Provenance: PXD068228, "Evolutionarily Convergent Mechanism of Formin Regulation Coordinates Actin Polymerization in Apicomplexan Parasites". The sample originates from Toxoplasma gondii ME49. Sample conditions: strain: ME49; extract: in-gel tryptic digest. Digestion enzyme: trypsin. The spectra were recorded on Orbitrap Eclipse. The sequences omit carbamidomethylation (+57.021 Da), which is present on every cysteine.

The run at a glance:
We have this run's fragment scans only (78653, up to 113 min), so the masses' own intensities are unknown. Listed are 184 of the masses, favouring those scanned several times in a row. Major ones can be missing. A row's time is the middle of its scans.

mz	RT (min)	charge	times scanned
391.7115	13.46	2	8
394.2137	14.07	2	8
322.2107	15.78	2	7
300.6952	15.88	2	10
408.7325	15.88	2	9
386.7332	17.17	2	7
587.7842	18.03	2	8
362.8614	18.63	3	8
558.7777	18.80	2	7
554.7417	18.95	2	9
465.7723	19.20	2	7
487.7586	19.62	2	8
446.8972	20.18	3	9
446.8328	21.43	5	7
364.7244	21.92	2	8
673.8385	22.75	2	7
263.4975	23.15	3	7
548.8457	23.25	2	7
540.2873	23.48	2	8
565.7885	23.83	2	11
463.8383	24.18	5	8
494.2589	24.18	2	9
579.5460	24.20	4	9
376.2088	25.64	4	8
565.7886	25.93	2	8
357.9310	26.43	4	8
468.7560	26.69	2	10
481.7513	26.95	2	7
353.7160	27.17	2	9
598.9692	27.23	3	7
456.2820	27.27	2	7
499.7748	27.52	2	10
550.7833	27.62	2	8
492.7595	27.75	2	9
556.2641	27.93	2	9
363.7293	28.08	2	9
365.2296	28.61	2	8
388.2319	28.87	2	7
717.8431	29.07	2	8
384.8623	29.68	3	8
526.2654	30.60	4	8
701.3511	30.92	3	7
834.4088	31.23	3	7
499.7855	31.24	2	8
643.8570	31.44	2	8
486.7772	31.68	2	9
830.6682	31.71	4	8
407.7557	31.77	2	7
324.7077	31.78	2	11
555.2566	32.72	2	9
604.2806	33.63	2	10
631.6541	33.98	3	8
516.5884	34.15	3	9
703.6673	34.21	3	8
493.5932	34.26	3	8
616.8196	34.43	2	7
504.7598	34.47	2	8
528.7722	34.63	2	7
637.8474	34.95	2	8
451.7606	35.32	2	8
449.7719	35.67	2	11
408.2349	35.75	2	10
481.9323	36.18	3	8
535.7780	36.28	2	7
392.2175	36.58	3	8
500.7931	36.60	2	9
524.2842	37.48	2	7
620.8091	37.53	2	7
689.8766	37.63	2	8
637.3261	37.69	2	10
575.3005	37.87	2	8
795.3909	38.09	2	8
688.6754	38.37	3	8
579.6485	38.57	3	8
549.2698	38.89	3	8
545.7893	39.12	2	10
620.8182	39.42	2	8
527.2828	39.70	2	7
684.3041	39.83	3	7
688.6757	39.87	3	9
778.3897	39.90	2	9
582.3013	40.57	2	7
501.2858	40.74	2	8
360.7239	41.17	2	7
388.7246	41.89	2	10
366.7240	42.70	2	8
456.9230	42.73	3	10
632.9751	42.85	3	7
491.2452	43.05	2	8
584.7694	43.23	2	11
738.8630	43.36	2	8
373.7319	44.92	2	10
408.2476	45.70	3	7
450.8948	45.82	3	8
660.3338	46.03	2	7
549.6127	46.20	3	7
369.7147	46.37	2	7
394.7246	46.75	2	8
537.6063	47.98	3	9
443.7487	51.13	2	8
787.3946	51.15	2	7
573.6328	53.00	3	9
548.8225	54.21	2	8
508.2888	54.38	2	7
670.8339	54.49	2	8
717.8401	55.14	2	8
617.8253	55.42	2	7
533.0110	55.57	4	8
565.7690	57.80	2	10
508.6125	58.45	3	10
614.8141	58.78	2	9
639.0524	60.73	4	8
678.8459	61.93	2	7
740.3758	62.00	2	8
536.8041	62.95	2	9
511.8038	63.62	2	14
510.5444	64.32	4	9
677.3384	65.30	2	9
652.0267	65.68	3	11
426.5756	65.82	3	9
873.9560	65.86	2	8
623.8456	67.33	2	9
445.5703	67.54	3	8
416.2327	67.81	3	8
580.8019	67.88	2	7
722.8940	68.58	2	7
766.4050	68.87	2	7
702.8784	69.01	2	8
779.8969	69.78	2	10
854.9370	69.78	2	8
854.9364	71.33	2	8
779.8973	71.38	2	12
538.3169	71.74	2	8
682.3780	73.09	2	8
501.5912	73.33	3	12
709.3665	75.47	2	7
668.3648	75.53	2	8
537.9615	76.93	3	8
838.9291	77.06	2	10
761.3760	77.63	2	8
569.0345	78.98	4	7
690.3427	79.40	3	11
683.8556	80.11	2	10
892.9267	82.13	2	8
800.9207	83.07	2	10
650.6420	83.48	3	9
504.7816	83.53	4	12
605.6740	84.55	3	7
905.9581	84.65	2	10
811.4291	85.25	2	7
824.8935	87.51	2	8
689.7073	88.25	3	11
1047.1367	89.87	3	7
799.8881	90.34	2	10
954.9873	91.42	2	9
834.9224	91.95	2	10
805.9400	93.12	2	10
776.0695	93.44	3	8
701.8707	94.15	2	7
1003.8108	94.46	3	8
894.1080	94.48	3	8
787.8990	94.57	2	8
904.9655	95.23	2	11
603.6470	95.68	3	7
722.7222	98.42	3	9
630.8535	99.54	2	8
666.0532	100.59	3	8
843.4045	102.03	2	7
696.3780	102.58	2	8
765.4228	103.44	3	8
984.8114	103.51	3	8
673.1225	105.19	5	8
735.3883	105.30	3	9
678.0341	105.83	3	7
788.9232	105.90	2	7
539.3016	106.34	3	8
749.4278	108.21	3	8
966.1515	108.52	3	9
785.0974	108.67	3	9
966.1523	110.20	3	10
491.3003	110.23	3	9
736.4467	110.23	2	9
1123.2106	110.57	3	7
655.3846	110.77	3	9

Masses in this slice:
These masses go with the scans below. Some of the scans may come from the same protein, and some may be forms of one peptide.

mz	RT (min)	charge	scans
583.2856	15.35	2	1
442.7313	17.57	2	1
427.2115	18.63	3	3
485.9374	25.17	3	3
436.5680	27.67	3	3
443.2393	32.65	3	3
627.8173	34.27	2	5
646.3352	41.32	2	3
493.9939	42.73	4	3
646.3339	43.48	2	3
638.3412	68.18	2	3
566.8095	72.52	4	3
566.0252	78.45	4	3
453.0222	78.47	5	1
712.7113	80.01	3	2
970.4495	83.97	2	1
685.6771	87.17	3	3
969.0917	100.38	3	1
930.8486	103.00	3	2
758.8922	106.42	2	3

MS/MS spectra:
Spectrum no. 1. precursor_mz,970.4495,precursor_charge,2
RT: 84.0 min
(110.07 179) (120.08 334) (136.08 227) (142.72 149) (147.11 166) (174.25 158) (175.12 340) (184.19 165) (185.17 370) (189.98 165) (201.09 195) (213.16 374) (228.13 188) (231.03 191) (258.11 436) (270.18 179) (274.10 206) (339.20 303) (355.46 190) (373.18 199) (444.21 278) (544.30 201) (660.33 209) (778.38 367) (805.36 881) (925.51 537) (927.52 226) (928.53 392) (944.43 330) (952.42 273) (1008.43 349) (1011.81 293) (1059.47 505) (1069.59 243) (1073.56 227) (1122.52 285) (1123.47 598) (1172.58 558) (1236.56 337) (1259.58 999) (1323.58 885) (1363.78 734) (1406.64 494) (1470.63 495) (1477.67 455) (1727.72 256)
Labelled peaks:
175.12,y1 +R
778.38,y6
1008.43,y8 +DD
1123.47,y9 +D
1236.56,y10 +L
1323.58,y11 +S
1470.63,y12 +F
1727.72,y15 +GEA
213.16,b2 +VL
270.18,b3 +G
944.43,y8-CH4SO
1059.47,y9-CH4SO
1259.58,y11-CH4SO
1406.64,y12-CH4SO
1477.67,y13-CH4SO
185.17,a2
258.11,int GEA
120.08,immonium F
Sequence: VLGEAFSLDDDEDM[Oxidation]VIR [0.99]
From: Elongation factor 2 family protein (TGME49_286080, S8GGS4)

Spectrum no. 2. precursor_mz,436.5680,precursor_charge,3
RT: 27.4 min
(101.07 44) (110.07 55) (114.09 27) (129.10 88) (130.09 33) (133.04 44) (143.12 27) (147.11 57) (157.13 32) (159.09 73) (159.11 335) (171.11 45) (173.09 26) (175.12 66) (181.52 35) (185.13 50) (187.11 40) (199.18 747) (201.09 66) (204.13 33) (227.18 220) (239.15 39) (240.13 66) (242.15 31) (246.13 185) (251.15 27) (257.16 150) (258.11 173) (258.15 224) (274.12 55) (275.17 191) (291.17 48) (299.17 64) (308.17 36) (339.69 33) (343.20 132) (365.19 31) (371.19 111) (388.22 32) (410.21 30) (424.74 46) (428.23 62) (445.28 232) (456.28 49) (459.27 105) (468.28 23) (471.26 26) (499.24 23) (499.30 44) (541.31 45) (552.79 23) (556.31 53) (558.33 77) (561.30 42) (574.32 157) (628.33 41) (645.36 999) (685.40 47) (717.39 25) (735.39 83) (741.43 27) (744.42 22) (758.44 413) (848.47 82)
Labelled peaks:
147.11,y1 +K
204.13,y2 +G
291.17,y3 +S
428.23,y4 +H
541.31,y5 +L
339.69,y6++ +H
735.39,y7 +G
848.47,y8 +L
424.74,y8++
561.30,y10++ +CL
187.11,b2 +SV
552.79,b10++
129.10,y1-H2O
130.09,y1-NH3
410.21,y4-H2O
159.11,a2
110.07,immonium H
133.04,immonium C(cam)
Sequence: SVCLLGHLHSGK [0.99]
From: Elongation factor 2 family protein (TGME49_286080, S8GGS4)
Another precursor seems to contribute: ILAEGLQK/2 at m/z 436.27, with b2 227.18, y2 275.17, y4 445.28, y5 574.32, y6 645.36, y7 758.44

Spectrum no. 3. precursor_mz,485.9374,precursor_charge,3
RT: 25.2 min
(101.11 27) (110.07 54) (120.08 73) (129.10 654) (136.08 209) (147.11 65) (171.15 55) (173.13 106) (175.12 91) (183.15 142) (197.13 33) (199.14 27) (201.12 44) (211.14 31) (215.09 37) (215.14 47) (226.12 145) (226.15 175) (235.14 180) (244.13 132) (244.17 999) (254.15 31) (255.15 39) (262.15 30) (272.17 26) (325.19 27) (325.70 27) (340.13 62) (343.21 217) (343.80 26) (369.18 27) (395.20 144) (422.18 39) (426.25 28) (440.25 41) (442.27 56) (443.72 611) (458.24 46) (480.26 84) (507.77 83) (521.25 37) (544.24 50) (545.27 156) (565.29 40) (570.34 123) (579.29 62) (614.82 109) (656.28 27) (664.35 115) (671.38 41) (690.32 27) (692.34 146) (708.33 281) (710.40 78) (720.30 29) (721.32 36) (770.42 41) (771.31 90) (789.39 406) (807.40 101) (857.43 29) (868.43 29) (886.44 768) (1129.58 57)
Labelled peaks:
175.12,y1 +R
272.17,y2 +P
343.21,y3 +A
458.24,y4 +D
545.27,y5 +S
692.34,y6 +F
789.39,y7 +P
395.20,y7++
886.44,y8 +P
443.72,y8++
507.77,y9++ +K
565.29,y10++ +D
614.82,y11++ +V
664.35,y12++ +V
442.27,b4
255.15,y2-NH3
868.43,y8-H2O
211.14,b2-NH3
325.70,b6-NH3++
101.11,a1
480.26,parent-NH3+++
171.15,int VV-CO
199.14,int VV
226.15,int KP
244.13,int DK
544.24,int PPFSD
120.08,immonium F
Sequence: KVVDKPPFSDAPR [0.99]
From: Elongation factor 2 family protein (TGME49_286080, S8GGS4)

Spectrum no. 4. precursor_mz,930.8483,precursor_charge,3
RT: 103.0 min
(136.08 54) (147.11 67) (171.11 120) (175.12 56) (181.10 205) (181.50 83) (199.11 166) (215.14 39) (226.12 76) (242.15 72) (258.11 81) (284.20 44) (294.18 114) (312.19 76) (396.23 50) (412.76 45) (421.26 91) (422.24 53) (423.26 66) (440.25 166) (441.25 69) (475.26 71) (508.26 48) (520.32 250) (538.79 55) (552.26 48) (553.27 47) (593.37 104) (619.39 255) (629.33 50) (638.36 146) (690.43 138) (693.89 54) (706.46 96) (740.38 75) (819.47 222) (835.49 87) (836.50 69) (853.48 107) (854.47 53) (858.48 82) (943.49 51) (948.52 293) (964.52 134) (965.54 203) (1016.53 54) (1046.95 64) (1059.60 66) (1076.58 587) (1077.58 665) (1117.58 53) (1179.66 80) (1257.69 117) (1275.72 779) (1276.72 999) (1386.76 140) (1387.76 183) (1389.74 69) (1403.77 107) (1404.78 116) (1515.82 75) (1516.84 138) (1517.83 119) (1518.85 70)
Labelled peaks:
147.11,y1 +K
423.26,y3 +YL
593.37,y5 +GI
706.46,y6 +L
835.49,y7 +E
1275.72,y11
638.36,y11++
1403.77,y12 +Q
284.20,b3 +LVA
421.26,b4 +H
520.32,b5 +V
619.39,b6 +V
690.43,b7 +A
819.47,b8 +E
948.52,b9 +E
1076.58,b10 +Q
538.79,b10++
1387.76,b13 +PTL
1515.82,b14 +Q
1059.60,y9-H2O
1386.76,y12-NH3
1077.58,y19-H2O++
629.33,b12-NH3++
171.11,int VA
181.10,int PT-H2O
199.11,int PT
215.14,int TL
226.12,int QP
242.15,int LQ
258.11,int EQ
440.25,int QPTL
136.08,immonium Y
1276.72,y11 13C
1404.78,y12 13C
Sequence: LVAHVVAEEQPTLQPTLEELGIYLK [0.99]
From: Elongation factor 2 family protein (TGME49_286080, S8GGS4)

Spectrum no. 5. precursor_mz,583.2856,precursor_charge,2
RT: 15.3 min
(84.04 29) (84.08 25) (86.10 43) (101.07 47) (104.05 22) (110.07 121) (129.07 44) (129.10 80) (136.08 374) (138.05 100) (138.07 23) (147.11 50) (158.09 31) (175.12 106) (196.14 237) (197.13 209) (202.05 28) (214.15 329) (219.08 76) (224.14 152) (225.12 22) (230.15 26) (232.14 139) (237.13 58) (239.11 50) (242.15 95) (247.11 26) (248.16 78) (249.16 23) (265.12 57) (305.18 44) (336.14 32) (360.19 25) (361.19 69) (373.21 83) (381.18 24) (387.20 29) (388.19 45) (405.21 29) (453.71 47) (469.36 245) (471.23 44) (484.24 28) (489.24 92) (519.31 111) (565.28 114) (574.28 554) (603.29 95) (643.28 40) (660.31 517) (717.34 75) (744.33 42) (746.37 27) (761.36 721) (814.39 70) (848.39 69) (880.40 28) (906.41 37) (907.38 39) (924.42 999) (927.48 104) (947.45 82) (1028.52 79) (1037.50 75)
Labelled peaks:
175.12,y1 +R
232.14,y2 +G
361.19,y3 +E
489.24,y4 +Q
603.29,y5 +N
660.31,y6 +G
761.36,y7 +T
381.18,y7++
924.42,y8 +Y
1037.50,y9 +L
242.15,b2 +QL
405.21,b3 +Y
158.09,y1-NH3
471.23,y4-H2O
643.28,y6-NH3
744.33,y7-NH3
906.41,y8-H2O
453.71,y8-H2O++
224.14,b2-H2O
225.12,b2-NH3
388.19,b3-NH3
101.07,a1
214.15,a2
574.28,parent-H2O++
237.13,int YT-CO
265.12,int YT
84.04,immonium E-H2O
86.10,immonium L/I
136.08,immonium Y
Sequence: QLYTGNQEGR [0.99]
From: Elongation factor 2 family protein (TGME49_286080, S8GGS4)

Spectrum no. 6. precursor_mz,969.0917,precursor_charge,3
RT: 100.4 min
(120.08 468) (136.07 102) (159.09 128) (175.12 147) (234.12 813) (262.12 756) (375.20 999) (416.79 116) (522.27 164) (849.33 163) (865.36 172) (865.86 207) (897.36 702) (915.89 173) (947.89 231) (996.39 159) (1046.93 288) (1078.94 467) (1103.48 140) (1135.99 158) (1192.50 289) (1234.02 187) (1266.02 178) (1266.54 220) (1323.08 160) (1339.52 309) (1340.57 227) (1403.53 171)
Labelled peaks:
175.12,y1 +R
1403.53,y11
897.36,y15++
947.89,y16++ +T
1078.94,y18++ +FD
1192.50,y20++ +NI
1266.02,y21++ +F
262.12,b2 +NF
375.20,b3 +L
522.27,b4 +F
1339.52,y11-CH4SO
865.36,y15-CH4SO++
915.89,y16-CH4SO++
996.39,y17-H2O++
1046.93,y18-CH4SO++
234.12,a2
120.08,immonium F
865.86,y15-CH4SO++ 13C
Sequence: NFLFNIFDTPGHVNFNDECCAAM[Oxidation]R [0.90]
From: Elongation factor 2 family protein (TGME49_286080, S8GGS4)

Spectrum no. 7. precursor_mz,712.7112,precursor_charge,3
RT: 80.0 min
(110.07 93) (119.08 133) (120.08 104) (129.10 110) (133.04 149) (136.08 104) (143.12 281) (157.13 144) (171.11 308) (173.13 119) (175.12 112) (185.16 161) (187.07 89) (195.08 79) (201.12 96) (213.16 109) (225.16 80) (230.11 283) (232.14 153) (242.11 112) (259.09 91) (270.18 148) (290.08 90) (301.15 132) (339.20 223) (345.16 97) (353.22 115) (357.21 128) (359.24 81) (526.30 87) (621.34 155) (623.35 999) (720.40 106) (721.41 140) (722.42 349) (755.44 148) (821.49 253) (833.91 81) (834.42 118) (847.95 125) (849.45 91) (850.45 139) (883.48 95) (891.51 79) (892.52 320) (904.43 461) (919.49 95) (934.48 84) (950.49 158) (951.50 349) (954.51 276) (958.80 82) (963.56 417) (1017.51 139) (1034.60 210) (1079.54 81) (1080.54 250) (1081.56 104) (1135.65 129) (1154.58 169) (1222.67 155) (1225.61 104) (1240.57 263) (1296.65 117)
Labelled peaks:
526.30,y4
623.35,y5 +P
722.42,y6 +V
821.49,y7 +V
892.52,y8 +A
963.56,y9 +A
1034.60,y10 +A
1135.65,y11 +T
1222.67,y12 +S
833.91,y16++
171.11,b2 +GL
270.18,b3 +V
357.21,b4 +S
129.10,y1-H2O
339.20,b4-H2O
143.12,a2
110.07,immonium H
834.42,y16++ 13C
Sequence: GLVSIGEEESTAAAVVPHELK [0.99]
From: Elongation factor 2 family protein (TGME49_286080, S8GGS4)
Another precursor seems to contribute: ALCETEVFDALR/2 at m/z 712.35, with y1 175.12, b3 345.16, y3 359.24, y5 621.34, y6 720.40, y7 849.45, y8 950.49, y9 1079.54

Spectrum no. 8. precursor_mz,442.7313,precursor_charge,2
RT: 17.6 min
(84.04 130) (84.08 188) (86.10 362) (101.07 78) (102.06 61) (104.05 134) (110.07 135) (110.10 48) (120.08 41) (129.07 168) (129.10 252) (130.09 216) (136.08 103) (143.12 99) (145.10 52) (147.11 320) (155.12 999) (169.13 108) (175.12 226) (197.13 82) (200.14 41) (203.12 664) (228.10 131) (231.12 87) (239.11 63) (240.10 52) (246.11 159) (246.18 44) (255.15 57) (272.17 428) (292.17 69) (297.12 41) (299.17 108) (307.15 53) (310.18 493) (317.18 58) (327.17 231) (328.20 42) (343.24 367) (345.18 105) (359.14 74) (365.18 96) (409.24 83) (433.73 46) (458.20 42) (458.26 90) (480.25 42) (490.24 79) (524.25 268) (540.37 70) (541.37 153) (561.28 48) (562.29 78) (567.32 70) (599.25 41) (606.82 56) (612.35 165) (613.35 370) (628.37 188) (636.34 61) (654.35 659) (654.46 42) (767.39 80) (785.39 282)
Labelled peaks:
147.11,y1 +K
310.18,y2 +Y
409.24,y3 +V
567.32,y5 +GT
654.35,y6 +S
785.39,y7 +M
231.12,b2 +VM
129.10,y1-H2O
130.09,y1-NH3
292.17,y2-H2O
636.34,y6-H2O
767.39,y7-H2O
458.20,b5-H2O
203.12,a2
433.73,parent-H2O++
228.10,int SGT-H2O
246.11,int SGT
345.18,int SGTV
84.08,immonium K-NH3
104.05,immonium M
136.08,immonium Y
Sequence: VMSGTVYK [0.99]
From: Elongation factor 2 family protein (TGME49_286080, S8GGS4)

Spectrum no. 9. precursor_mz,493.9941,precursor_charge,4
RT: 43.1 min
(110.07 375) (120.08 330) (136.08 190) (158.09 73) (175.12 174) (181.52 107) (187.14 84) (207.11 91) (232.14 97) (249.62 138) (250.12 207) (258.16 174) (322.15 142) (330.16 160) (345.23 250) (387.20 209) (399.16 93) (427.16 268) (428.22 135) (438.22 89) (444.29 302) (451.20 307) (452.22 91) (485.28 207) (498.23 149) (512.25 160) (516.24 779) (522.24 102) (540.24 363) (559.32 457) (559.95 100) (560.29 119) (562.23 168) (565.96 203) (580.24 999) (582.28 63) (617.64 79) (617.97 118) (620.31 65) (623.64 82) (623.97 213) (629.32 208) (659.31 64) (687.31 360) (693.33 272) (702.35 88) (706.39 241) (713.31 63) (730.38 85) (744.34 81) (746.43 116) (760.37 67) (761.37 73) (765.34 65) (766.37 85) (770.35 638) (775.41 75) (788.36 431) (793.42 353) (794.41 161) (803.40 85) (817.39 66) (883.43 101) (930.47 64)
Labelled peaks:
175.12,y1 +R
232.14,y2 +G
345.23,y3 +L
444.29,y4 +V
559.32,y5 +D
706.39,y6 +F
793.42,y7 +S
565.96,y14+++
620.31,y15+++ +Y
522.24,b8++
765.34,b12++
158.09,y1-NH3
775.41,y7-H2O
693.33,y12-NH3++
250.12,a2
110.07,immonium H
120.08,immonium F
136.08,immonium Y
Sequence: NYHRPNNFHSFDVLGR [0.99]
From: Elongation factor 2 family protein (TGME49_286080, S8GGS4)
Another precursor seems to contribute: SSDHIFTIEEM[Oxidation]R/3 at m/z 494.23, with y2 322.15, b4 427.16, y3 451.20, b5 540.24, y4 580.24, b6 687.31, b7 788.36

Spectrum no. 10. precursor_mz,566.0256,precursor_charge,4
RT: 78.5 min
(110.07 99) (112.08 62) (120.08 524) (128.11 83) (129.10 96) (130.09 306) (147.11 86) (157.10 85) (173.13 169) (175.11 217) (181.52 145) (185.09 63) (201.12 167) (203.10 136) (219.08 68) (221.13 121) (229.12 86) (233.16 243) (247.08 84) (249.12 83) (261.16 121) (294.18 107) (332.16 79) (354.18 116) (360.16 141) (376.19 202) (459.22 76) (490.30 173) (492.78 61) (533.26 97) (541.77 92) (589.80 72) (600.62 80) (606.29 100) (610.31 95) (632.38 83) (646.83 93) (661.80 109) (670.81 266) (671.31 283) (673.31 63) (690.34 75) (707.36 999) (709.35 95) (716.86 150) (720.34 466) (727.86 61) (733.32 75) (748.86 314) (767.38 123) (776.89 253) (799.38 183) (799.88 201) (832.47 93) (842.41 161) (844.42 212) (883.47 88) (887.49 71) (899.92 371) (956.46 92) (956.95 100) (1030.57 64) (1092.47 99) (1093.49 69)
Labelled peaks:
376.19,y3 +NSR
610.31,y5 +PH
707.36,y6 +P
354.18,y6++
844.42,y7 +H
541.77,y9++ +TH
606.29,y10++ +E
670.81,y11++ +E
720.34,y12++ +V
776.89,y13++ +L
842.41,y14++ +M
899.92,y15++ +D
956.46,y16++ +L
203.10,b2 +TT
709.35,b12++
690.34,y6-NH3
533.26,y9-NH3++
661.80,y11-H2O++
185.09,b2-H2O
332.16,b3-H2O
175.11,a2
201.12,int LD-CO
219.08,int DM-CO
221.13,int TF-CO
229.12,int LD
233.16,int FL-CO
247.08,int DM
249.12,int TF
261.16,int FL
360.16,int LDM
110.07,immonium H
120.08,immonium F
671.31,y11++ 13C
Sequence: TTFLDMLVEETHHPPHNSR [0.99]
From: Elongation factor 2 family protein (TGME49_286080, S8GGS4)

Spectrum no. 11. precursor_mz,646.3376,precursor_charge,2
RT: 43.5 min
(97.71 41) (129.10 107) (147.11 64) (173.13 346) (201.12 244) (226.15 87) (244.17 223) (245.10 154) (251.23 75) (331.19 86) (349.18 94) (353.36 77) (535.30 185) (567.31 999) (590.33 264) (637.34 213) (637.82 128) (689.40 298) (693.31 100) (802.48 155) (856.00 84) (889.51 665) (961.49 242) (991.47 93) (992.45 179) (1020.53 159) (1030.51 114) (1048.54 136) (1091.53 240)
Labelled peaks:
349.18,y3 +SSR
590.33,y5 +LQ
689.40,y6 +V
802.48,y7 +L
889.51,y8 +S
567.31,y10++ +PM[Oxidation]
1030.51,b10
535.30,y10-CH4SO++
637.34,parent-H2O++
637.82,parent-NH3++
173.13,int SL-CO
201.12,int SL
245.10,int PM[Oxidation]
Sequence: ASPM[Oxidation]SLVLQSSR [0.99]
From: Elongation factor 2 family protein (TGME49_286080, S8GGS4)

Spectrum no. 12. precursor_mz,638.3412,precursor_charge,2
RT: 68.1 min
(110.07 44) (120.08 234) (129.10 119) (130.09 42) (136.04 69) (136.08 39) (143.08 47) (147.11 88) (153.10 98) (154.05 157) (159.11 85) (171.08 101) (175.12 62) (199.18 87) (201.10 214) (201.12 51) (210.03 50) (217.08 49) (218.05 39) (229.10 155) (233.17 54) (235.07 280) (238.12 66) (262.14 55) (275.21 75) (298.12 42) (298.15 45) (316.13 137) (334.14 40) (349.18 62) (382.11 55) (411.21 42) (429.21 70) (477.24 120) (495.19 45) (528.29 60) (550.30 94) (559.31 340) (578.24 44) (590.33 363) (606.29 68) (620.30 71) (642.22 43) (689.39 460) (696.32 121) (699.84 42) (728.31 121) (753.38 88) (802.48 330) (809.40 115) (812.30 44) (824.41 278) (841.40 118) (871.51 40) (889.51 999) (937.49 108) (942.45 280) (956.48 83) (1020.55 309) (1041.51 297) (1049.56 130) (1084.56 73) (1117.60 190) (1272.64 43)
Relative to scan 11, the neutral mass is about 15.99 Da lighter. The peaks in common include that scan's y3, y5, y6, y7 and y8. Moved by the same mass, divided by the ion's charge: scan 11's y10++ to 559.31.
Labelled peaks:
175.12,y1 +R
349.18,y3 +SS
477.24,y4 +Q
590.33,y5 +L
689.39,y6 +V
802.48,y7 +L
889.51,y8 +S
1020.55,y9 +M
1117.60,y10 +P
559.31,y10++
871.51,y8-H2O
550.30,y10-H2O++
238.12,b3-H2O
201.10,int PM-CO
201.12,int SL
229.10,int PM
298.12,int SPM-H2O
316.13,int SPM
429.21,int PMSL
528.29,int PMSLV
Sequence: ASPMSLVLQSSR [0.99]
From: Elongation factor 2 family protein (TGME49_286080, S8GGS4)

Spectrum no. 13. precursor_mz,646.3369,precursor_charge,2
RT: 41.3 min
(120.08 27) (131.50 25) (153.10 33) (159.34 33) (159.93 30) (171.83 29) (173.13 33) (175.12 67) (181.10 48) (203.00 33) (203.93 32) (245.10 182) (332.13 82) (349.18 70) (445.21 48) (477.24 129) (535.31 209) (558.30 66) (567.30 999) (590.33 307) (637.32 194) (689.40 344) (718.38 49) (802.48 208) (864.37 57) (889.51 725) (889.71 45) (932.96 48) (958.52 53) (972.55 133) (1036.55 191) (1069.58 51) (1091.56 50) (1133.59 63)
The same precursor as scan 11, but 2 min earlier. The peaks in common include that scan's y3, y5, y6, y7, y8 and y10++.
Labelled peaks:
175.12,y1 +R
349.18,y3 +SS
477.24,y4 +Q
590.33,y5 +L
689.40,y6 +V
802.48,y7 +L
889.51,y8 +S
1036.55,y9 +M[Oxidation]
1133.59,y10 +P
567.30,y10++
972.55,y9-CH4SO
535.31,y10-CH4SO++
245.10,int PM[Oxidation]
332.13,int SPM[Oxidation]
445.21,int PM[Oxidation]SL
Sequence: ASPM[Oxidation]SLVLQSSR [0.99]
From: Elongation factor 2 family protein (TGME49_286080, S8GGS4)

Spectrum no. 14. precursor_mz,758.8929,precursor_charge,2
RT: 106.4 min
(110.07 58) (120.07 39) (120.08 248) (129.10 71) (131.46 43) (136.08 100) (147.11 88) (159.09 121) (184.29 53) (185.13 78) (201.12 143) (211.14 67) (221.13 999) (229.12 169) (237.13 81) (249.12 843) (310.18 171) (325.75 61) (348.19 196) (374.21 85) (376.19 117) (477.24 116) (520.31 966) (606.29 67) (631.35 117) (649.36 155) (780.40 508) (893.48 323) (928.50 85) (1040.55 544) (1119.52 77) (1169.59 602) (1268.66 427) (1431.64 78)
Labelled peaks:
147.11,y1 +K
310.18,y2 +Y
520.31,y4 +PL
649.36,y5 +E
780.40,y6 +M
893.48,y7 +I
1040.55,y8 +F
1169.59,y9 +E
1268.66,y10 +V
249.12,b2 +TF
348.19,b3 +V
477.24,b4 +E
129.10,y1-H2O
631.35,y5-H2O
606.29,b5-H2O
221.13,a2
201.12,int VE-CO
211.14,int PL
229.12,int VE
374.21,int PLY
376.19,int FVE
120.08,immonium F
136.08,immonium Y
Sequence: TFVEFIMEPLYK [0.99]
From: Elongation factor 2 family protein (TGME49_286080, S8GGS4)

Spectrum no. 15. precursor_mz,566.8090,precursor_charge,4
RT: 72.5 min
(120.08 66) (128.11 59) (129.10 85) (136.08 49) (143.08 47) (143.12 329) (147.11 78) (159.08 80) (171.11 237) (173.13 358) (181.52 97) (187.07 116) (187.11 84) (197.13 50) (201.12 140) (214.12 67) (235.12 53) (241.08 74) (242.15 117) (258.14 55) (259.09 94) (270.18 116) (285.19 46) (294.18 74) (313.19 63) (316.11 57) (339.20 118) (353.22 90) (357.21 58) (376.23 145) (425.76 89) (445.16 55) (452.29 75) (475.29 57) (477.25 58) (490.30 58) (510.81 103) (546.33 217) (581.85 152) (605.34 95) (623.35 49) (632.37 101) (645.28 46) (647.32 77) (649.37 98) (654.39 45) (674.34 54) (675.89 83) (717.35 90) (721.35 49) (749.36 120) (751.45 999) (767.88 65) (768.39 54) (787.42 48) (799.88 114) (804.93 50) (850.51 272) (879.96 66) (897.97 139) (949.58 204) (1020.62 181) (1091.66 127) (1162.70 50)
Against scan 7, the neutral mass is about 128.10 Da heavier. Recurring here: that scan's b2, b3 and b4. Shifted by that mass: scan 7's y4 to 654.39 (y5 here), y5 to 751.45 (y6 here), y6 to 850.51 (y7 here), y7 to 949.58 (y8 here), y8 to 1020.62 (y9 here).
Labelled peaks:
147.11,y1 +K
654.39,y5
751.45,y6 +P
376.23,y6++
850.51,y7 +V
425.76,y7++
949.58,y8 +V
475.29,y8++
1020.62,y9 +A
510.81,y9++
1091.66,y10 +A
546.33,y10++
1162.70,y11 +A
581.85,y11++
632.37,y12++ +T
675.89,y13++ +S
804.93,y15++ +EE
897.97,y17++ +GE
171.11,b2 +GL
270.18,b3 +V
357.21,b4 +S
129.10,y1-H2O
339.20,b4-H2O
452.29,b5-H2O
143.12,a2
143.08,int AA
159.08,int GE-CO
173.13,int SI-CO
187.07,int GE
187.11,int VS
197.13,int VP
201.12,int SI
214.12,int AAA
235.12,int PH
241.08,int EE-H2O
242.15,int AAV
258.14,int SIG
259.09,int EE
313.19,int AAAV
316.11,int GEE
445.16,int GEEE
477.25,int PHEL
605.34,int PHELK
Sequence: GLVSIGEEESTAAAVVPHELKK [0.99]
From: Elongation factor 2 family protein (TGME49_286080, S8GGS4)

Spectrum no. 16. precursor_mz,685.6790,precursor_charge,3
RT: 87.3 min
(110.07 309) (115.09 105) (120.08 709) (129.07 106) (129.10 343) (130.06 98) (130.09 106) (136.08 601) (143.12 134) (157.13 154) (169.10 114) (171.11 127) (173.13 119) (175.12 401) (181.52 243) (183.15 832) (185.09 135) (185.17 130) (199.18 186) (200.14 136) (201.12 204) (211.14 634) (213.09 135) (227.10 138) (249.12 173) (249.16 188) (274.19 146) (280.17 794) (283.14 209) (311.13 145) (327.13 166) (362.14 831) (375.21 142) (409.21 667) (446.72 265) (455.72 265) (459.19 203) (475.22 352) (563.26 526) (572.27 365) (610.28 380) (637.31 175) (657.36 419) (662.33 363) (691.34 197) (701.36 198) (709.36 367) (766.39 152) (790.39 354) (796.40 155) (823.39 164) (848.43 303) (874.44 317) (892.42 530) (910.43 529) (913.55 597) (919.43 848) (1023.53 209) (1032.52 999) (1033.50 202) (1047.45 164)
Labelled peaks:
175.12,y1 +R
274.19,y2 +V
563.26,y4 +CE
662.33,y5 +V
790.39,y6 +Q
919.43,y7 +E
1032.52,y8 +L
610.28,b5
709.36,b6 +V
823.39,b7 +N
910.43,b8 +S
455.72,b8++
1023.53,b9 +I
691.34,b6-H2O
892.42,b8-H2O
446.72,b8-H2O++
110.07,immonium H
Sequence: HTLEEVNSILEQVCEVR [0.99]
From: Elongation factor 2 family protein (TGME49_286080, S8GGS4)

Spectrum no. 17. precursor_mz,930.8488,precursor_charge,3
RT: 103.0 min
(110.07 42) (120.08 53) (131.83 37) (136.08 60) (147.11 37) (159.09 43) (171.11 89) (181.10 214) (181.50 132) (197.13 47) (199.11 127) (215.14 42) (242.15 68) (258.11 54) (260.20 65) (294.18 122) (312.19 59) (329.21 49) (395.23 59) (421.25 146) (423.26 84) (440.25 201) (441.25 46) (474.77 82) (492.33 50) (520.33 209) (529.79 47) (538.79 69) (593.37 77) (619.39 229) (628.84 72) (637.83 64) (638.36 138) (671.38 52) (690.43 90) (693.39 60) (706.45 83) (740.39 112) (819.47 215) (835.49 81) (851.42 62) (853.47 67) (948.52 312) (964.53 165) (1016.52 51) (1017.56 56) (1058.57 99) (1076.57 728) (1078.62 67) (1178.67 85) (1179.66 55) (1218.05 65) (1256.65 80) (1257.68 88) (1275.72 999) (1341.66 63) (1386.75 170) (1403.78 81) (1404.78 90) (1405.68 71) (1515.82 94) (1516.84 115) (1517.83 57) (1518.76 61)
The same precursor as scan 4 and at about the same time. Recurring here: that scan's y1, y3, y5, y6, y7, y11, y11++ and y12.
Labelled peaks:
147.11,y1 +K
260.20,y2 +L
423.26,y3 +Y
593.37,y5 +GI
706.45,y6 +L
835.49,y7 +E
964.53,y8 +E
1178.67,y10 +TL
1275.72,y11 +P
638.36,y11++
1403.78,y12 +Q
1516.84,y13 +L
421.25,b4
520.33,b5 +V
619.39,b6 +V
690.43,b7 +A
819.47,b8 +E
948.52,b9 +E
474.77,b9++
1076.57,b10 +Q
538.79,b10++
637.83,b12++ +PT
1515.82,b14 +LQ
1386.75,y12-NH3
693.39,y12-H2O++
1058.57,b10-H2O
529.79,b10-H2O++
1256.65,b12-H2O
628.84,b12-H2O++
1257.68,b23-NH3++
492.33,a5
171.11,int VA
181.10,int PT-H2O
197.13,int TL-H2O
199.11,int PT
215.14,int TL
242.15,int LQ
258.11,int EQ
440.25,int QPTL
110.07,immonium H
136.08,immonium Y
1404.78,y12 13C
Sequence: LVAHVVAEEQPTLQPTLEELGIYLK [0.99]
From: Elongation factor 2 family protein (TGME49_286080, S8GGS4)

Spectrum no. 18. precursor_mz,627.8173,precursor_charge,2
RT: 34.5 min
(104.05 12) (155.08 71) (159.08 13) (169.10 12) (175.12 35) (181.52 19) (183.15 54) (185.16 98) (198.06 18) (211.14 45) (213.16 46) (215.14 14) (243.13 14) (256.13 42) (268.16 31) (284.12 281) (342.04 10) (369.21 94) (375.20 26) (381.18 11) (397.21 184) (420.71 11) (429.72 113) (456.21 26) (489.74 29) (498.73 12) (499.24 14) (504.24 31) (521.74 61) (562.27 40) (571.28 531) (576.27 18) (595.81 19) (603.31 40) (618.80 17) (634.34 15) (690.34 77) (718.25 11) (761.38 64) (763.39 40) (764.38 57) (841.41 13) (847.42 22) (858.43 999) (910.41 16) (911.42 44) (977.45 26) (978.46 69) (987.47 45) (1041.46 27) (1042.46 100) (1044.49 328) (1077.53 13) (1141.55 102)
Labelled peaks:
175.12,y1 +R
375.20,y3 +AE
504.24,y4 +E
603.31,y5 +V
690.34,y6 +S
761.38,y7 +A
858.43,y8 +P
429.72,y8++
987.47,y9 +E
1044.49,y10 +G
1141.55,y11 +P
571.28,y11++
211.14,b2 +LP
268.16,b3 +G
397.21,b4 +E
841.41,y8-NH3
420.71,y8-H2O++
562.27,y11-H2O++
183.15,a2
369.21,a4
155.08,int PG
159.08,int AS
169.10,int PA
256.13,int PAS
284.12,int PGE
381.18,int PGEP
Sequence: LPGEPASVEAER [0.90]
From: Elongation factor 2 family protein (TGME49_286080, S8GGS4)
Another precursor seems to contribute: IVMM[Oxidation]EATDTVK/2 at m/z 627.31, with b2 213.16, y6 634.34, y7 763.39, y8 910.41, y9 1041.46

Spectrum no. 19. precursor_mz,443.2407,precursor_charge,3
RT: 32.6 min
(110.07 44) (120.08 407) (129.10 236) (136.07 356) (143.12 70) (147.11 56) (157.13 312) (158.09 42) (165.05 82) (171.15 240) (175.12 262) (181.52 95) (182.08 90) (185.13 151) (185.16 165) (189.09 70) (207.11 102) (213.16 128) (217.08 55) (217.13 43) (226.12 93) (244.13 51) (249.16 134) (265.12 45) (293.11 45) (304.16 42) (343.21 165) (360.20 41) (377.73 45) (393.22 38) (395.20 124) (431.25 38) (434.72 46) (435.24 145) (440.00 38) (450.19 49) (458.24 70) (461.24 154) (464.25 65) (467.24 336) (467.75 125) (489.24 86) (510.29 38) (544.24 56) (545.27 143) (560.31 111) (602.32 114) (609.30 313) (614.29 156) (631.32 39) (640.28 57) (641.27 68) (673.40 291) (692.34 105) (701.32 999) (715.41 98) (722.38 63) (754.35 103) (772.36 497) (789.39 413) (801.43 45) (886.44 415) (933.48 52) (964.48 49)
Against scan 3, the neutral mass is about 128.09 Da lighter. Recurring here: that scan's y1, y3, y4, y5, y6, y7, y7++ and y8.
Labelled peaks:
175.12,y1 +R
343.21,y3 +AP
458.24,y4 +D
545.27,y5 +S
692.34,y6 +F
789.39,y7 +P
395.20,y7++
886.44,y8 +P
158.09,y1-NH3
772.36,y7-NH3
434.72,y8-H2O++
171.15,a2
544.24,int PPFSD
120.08,immonium F
Sequence: VVDKPPFSDAPR [0.99]
From: Elongation factor 2 family protein (TGME49_286080, S8GGS4)

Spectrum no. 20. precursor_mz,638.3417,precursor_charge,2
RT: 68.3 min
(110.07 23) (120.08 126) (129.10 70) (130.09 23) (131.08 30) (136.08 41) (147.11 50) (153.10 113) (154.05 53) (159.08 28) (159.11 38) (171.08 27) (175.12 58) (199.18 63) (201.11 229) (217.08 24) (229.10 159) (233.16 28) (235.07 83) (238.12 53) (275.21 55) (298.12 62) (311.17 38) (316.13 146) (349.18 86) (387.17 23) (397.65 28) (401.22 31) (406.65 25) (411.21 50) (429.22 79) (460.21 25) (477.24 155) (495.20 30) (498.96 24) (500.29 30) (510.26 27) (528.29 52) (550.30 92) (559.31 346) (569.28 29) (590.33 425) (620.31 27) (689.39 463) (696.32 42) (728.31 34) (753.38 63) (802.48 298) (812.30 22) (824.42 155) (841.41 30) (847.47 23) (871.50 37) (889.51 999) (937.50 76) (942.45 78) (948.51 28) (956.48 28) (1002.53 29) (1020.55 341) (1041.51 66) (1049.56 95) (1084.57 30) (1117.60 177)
The same precursor as scan 12 and at about the same time. The peaks in common include that scan's y4, y5, y6, y7, y8, y9, y10 and y10++.
Labelled peaks:
175.12,y1 +R
349.18,y3 +SS
477.24,y4 +Q
590.33,y5 +L
689.39,y6 +V
802.48,y7 +L
889.51,y8 +S
1020.55,y9 +M
1117.60,y10 +P
559.31,y10++
159.08,b2 +AS
387.17,b4 +PM
460.21,y4-NH3
871.50,y8-H2O
550.30,y10-H2O++
238.12,b3-H2O
131.08,a2
201.11,int PM-CO
229.10,int PM
298.12,int SPM-H2O
316.13,int SPM
429.22,int PMSL
528.29,int PMSLV
Sequence: ASPMSLVLQSSR [0.99]
From: Elongation factor 2 family protein (TGME49_286080, S8GGS4)

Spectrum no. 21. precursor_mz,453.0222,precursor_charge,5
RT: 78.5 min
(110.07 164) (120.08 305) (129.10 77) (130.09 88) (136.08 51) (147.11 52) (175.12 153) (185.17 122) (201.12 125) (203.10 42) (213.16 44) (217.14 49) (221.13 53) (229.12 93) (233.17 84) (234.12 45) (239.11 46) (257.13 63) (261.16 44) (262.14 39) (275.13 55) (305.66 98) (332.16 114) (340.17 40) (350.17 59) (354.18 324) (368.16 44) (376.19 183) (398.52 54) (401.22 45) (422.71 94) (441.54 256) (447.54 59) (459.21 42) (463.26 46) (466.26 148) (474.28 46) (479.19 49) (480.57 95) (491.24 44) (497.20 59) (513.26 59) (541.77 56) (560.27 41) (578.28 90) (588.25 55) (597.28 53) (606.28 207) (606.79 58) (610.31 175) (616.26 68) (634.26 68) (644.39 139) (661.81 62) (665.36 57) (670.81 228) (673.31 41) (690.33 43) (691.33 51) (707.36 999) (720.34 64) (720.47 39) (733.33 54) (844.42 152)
Same neutral mass as scan 10, at another charge and at about the same time. Shared peaks include scan 10's b2, y5, y6, y6++, y7, y9++, y11++ and y12++.
Labelled peaks:
175.12,y1 +R
513.26,y4 +HNS
257.13,y4++
610.31,y5 +P
305.66,y5++
707.36,y6 +P
354.18,y6++
844.42,y7 +H
422.71,y7++
491.24,y8++ +H
541.77,y9++ +T
670.81,y11++ +EE
447.54,y11+++
720.34,y12++ +V
480.57,y12+++
203.10,b2 +TT
350.17,b3 +F
463.26,b4 +L
578.28,b5 +D
690.33,y6-NH3
597.28,y10-H2O++
661.81,y11-H2O++
332.16,b3-H2O
560.27,b5-H2O
185.17,int LV-CO
201.12,int LD-CO
213.16,int LV
229.12,int LD
233.17,int FL-CO
239.11,int TH
261.16,int FL
275.13,int HH
368.16,int ETH
376.19,int FLD
459.21,int VEET
497.20,int EETH
110.07,immonium H
120.08,immonium F
Sequence: TTFLDMLVEETHHPPHNSR [0.99]
From: Elongation factor 2 family protein (TGME49_286080, S8GGS4)

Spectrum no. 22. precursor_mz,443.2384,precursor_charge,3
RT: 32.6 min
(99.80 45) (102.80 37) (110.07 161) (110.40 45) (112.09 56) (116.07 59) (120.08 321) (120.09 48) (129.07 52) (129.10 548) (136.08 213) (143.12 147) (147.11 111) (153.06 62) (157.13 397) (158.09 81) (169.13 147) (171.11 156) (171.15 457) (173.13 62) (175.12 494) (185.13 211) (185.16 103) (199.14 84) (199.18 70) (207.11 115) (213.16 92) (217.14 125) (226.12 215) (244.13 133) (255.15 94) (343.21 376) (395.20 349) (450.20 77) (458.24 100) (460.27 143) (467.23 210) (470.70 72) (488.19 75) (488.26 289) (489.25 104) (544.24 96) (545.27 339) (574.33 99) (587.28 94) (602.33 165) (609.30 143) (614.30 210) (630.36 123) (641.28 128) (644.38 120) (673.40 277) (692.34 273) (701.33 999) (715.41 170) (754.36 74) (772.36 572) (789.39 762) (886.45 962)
The same precursor as scan 19 and at about the same time. Shared peaks include scan 19's y1, y3, y4, y5, y6, y7, y7++ and y8.
Labelled peaks:
175.12,y1 +R
343.21,y3 +AP
458.24,y4 +D
545.27,y5 +S
692.34,y6 +F
789.39,y7 +P
395.20,y7++
886.45,y8 +P
199.14,b2 +VV
158.09,y1-NH3
255.15,y2-NH3
772.36,y7-NH3
171.15,a2
244.13,int DK
112.09,immonium R-NH3
120.08,immonium F
Sequence: VVDKPPFSDAPR [0.99]
From: Elongation factor 2 family protein (TGME49_286080, S8GGS4)

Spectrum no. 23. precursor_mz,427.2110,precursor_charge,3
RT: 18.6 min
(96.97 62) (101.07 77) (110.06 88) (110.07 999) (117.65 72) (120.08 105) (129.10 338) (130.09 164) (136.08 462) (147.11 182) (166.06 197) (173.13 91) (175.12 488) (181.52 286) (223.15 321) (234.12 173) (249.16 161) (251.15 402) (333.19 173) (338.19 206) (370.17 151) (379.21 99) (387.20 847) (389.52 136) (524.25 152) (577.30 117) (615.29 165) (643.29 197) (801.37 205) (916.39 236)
Labelled peaks:
175.12,y1 +R
387.20,y3 +PD
524.25,y4 +H
801.37,y6 +NY
916.39,y7 +D
389.52,y9+++ +HI
251.15,b2 +LH
370.17,y3-NH3
223.15,a2
110.07,immonium H
136.08,immonium Y
Sequence: LHIDNYHPDR [0.99]
From: Elongation factor 2 family protein (TGME49_286080, S8GGS4)

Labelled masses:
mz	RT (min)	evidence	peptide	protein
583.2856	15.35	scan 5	QLYTGNQEGR	Elongation factor 2 family protein (S8GGS4)
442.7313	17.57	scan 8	VMSGTVYK	Elongation factor 2 family protein (S8GGS4)
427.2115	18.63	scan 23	LHIDNYHPDR	Elongation factor 2 family protein (S8GGS4)
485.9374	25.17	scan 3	KVVDKPPFSDAPR	Elongation factor 2 family protein (S8GGS4)
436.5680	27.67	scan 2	SVCLLGHLHSGK	Elongation factor 2 family protein (S8GGS4)
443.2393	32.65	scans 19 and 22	VVDKPPFSDAPR	Elongation factor 2 family protein (S8GGS4)
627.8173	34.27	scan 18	LPGEPASVEAER	Elongation factor 2 family protein (S8GGS4)
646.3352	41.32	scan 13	ASPM[Oxidation]SLVLQSSR	Elongation factor 2 family protein (S8GGS4)
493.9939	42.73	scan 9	NYHRPNNFHSFDVLGR	Elongation factor 2 family protein (S8GGS4)
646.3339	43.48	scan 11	ASPM[Oxidation]SLVLQSSR	Elongation factor 2 family protein (S8GGS4)
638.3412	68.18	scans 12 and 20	ASPMSLVLQSSR	Elongation factor 2 family protein (S8GGS4)
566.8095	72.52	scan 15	GLVSIGEEESTAAAVVPHELKK	Elongation factor 2 family protein (S8GGS4)
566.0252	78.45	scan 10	TTFLDMLVEETHHPPHNSR	Elongation factor 2 family protein (S8GGS4)
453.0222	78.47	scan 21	TTFLDMLVEETHHPPHNSR	Elongation factor 2 family protein (S8GGS4)
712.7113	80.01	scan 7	GLVSIGEEESTAAAVVPHELK	Elongation factor 2 family protein (S8GGS4)
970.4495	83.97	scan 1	VLGEAFSLDDDEDM[Oxidation]VIR	Elongation factor 2 family protein (S8GGS4)
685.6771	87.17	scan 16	HTLEEVNSILEQVCEVR	Elongation factor 2 family protein (S8GGS4)
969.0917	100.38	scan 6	NFLFNIFDTPGHVNFNDECCAAM[Oxidation]R	Elongation factor 2 family protein (S8GGS4)
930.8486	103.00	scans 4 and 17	LVAHVVAEEQPTLQPTLEELGIYLK	Elongation factor 2 family protein (S8GGS4)
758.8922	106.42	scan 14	TFVEFIMEPLYK	Elongation factor 2 family protein (S8GGS4)

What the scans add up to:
- Scans 1, 2, 3, 4, 5, 6, 7, 8, 9, 10, 11, 12, 13, 14, 15, 16, 17, 18, 19, 20, 21, 22 and 23: 17 peptides of Elongation factor 2 family protein (TGME49_286080, S8GGS4). These scans cover residues 50-71, 137-167, 194-205, 208-231, 291-307, 340-349, 356-367, 392-441, 488-497, 519-542 and 548-564 of its 1008 residues.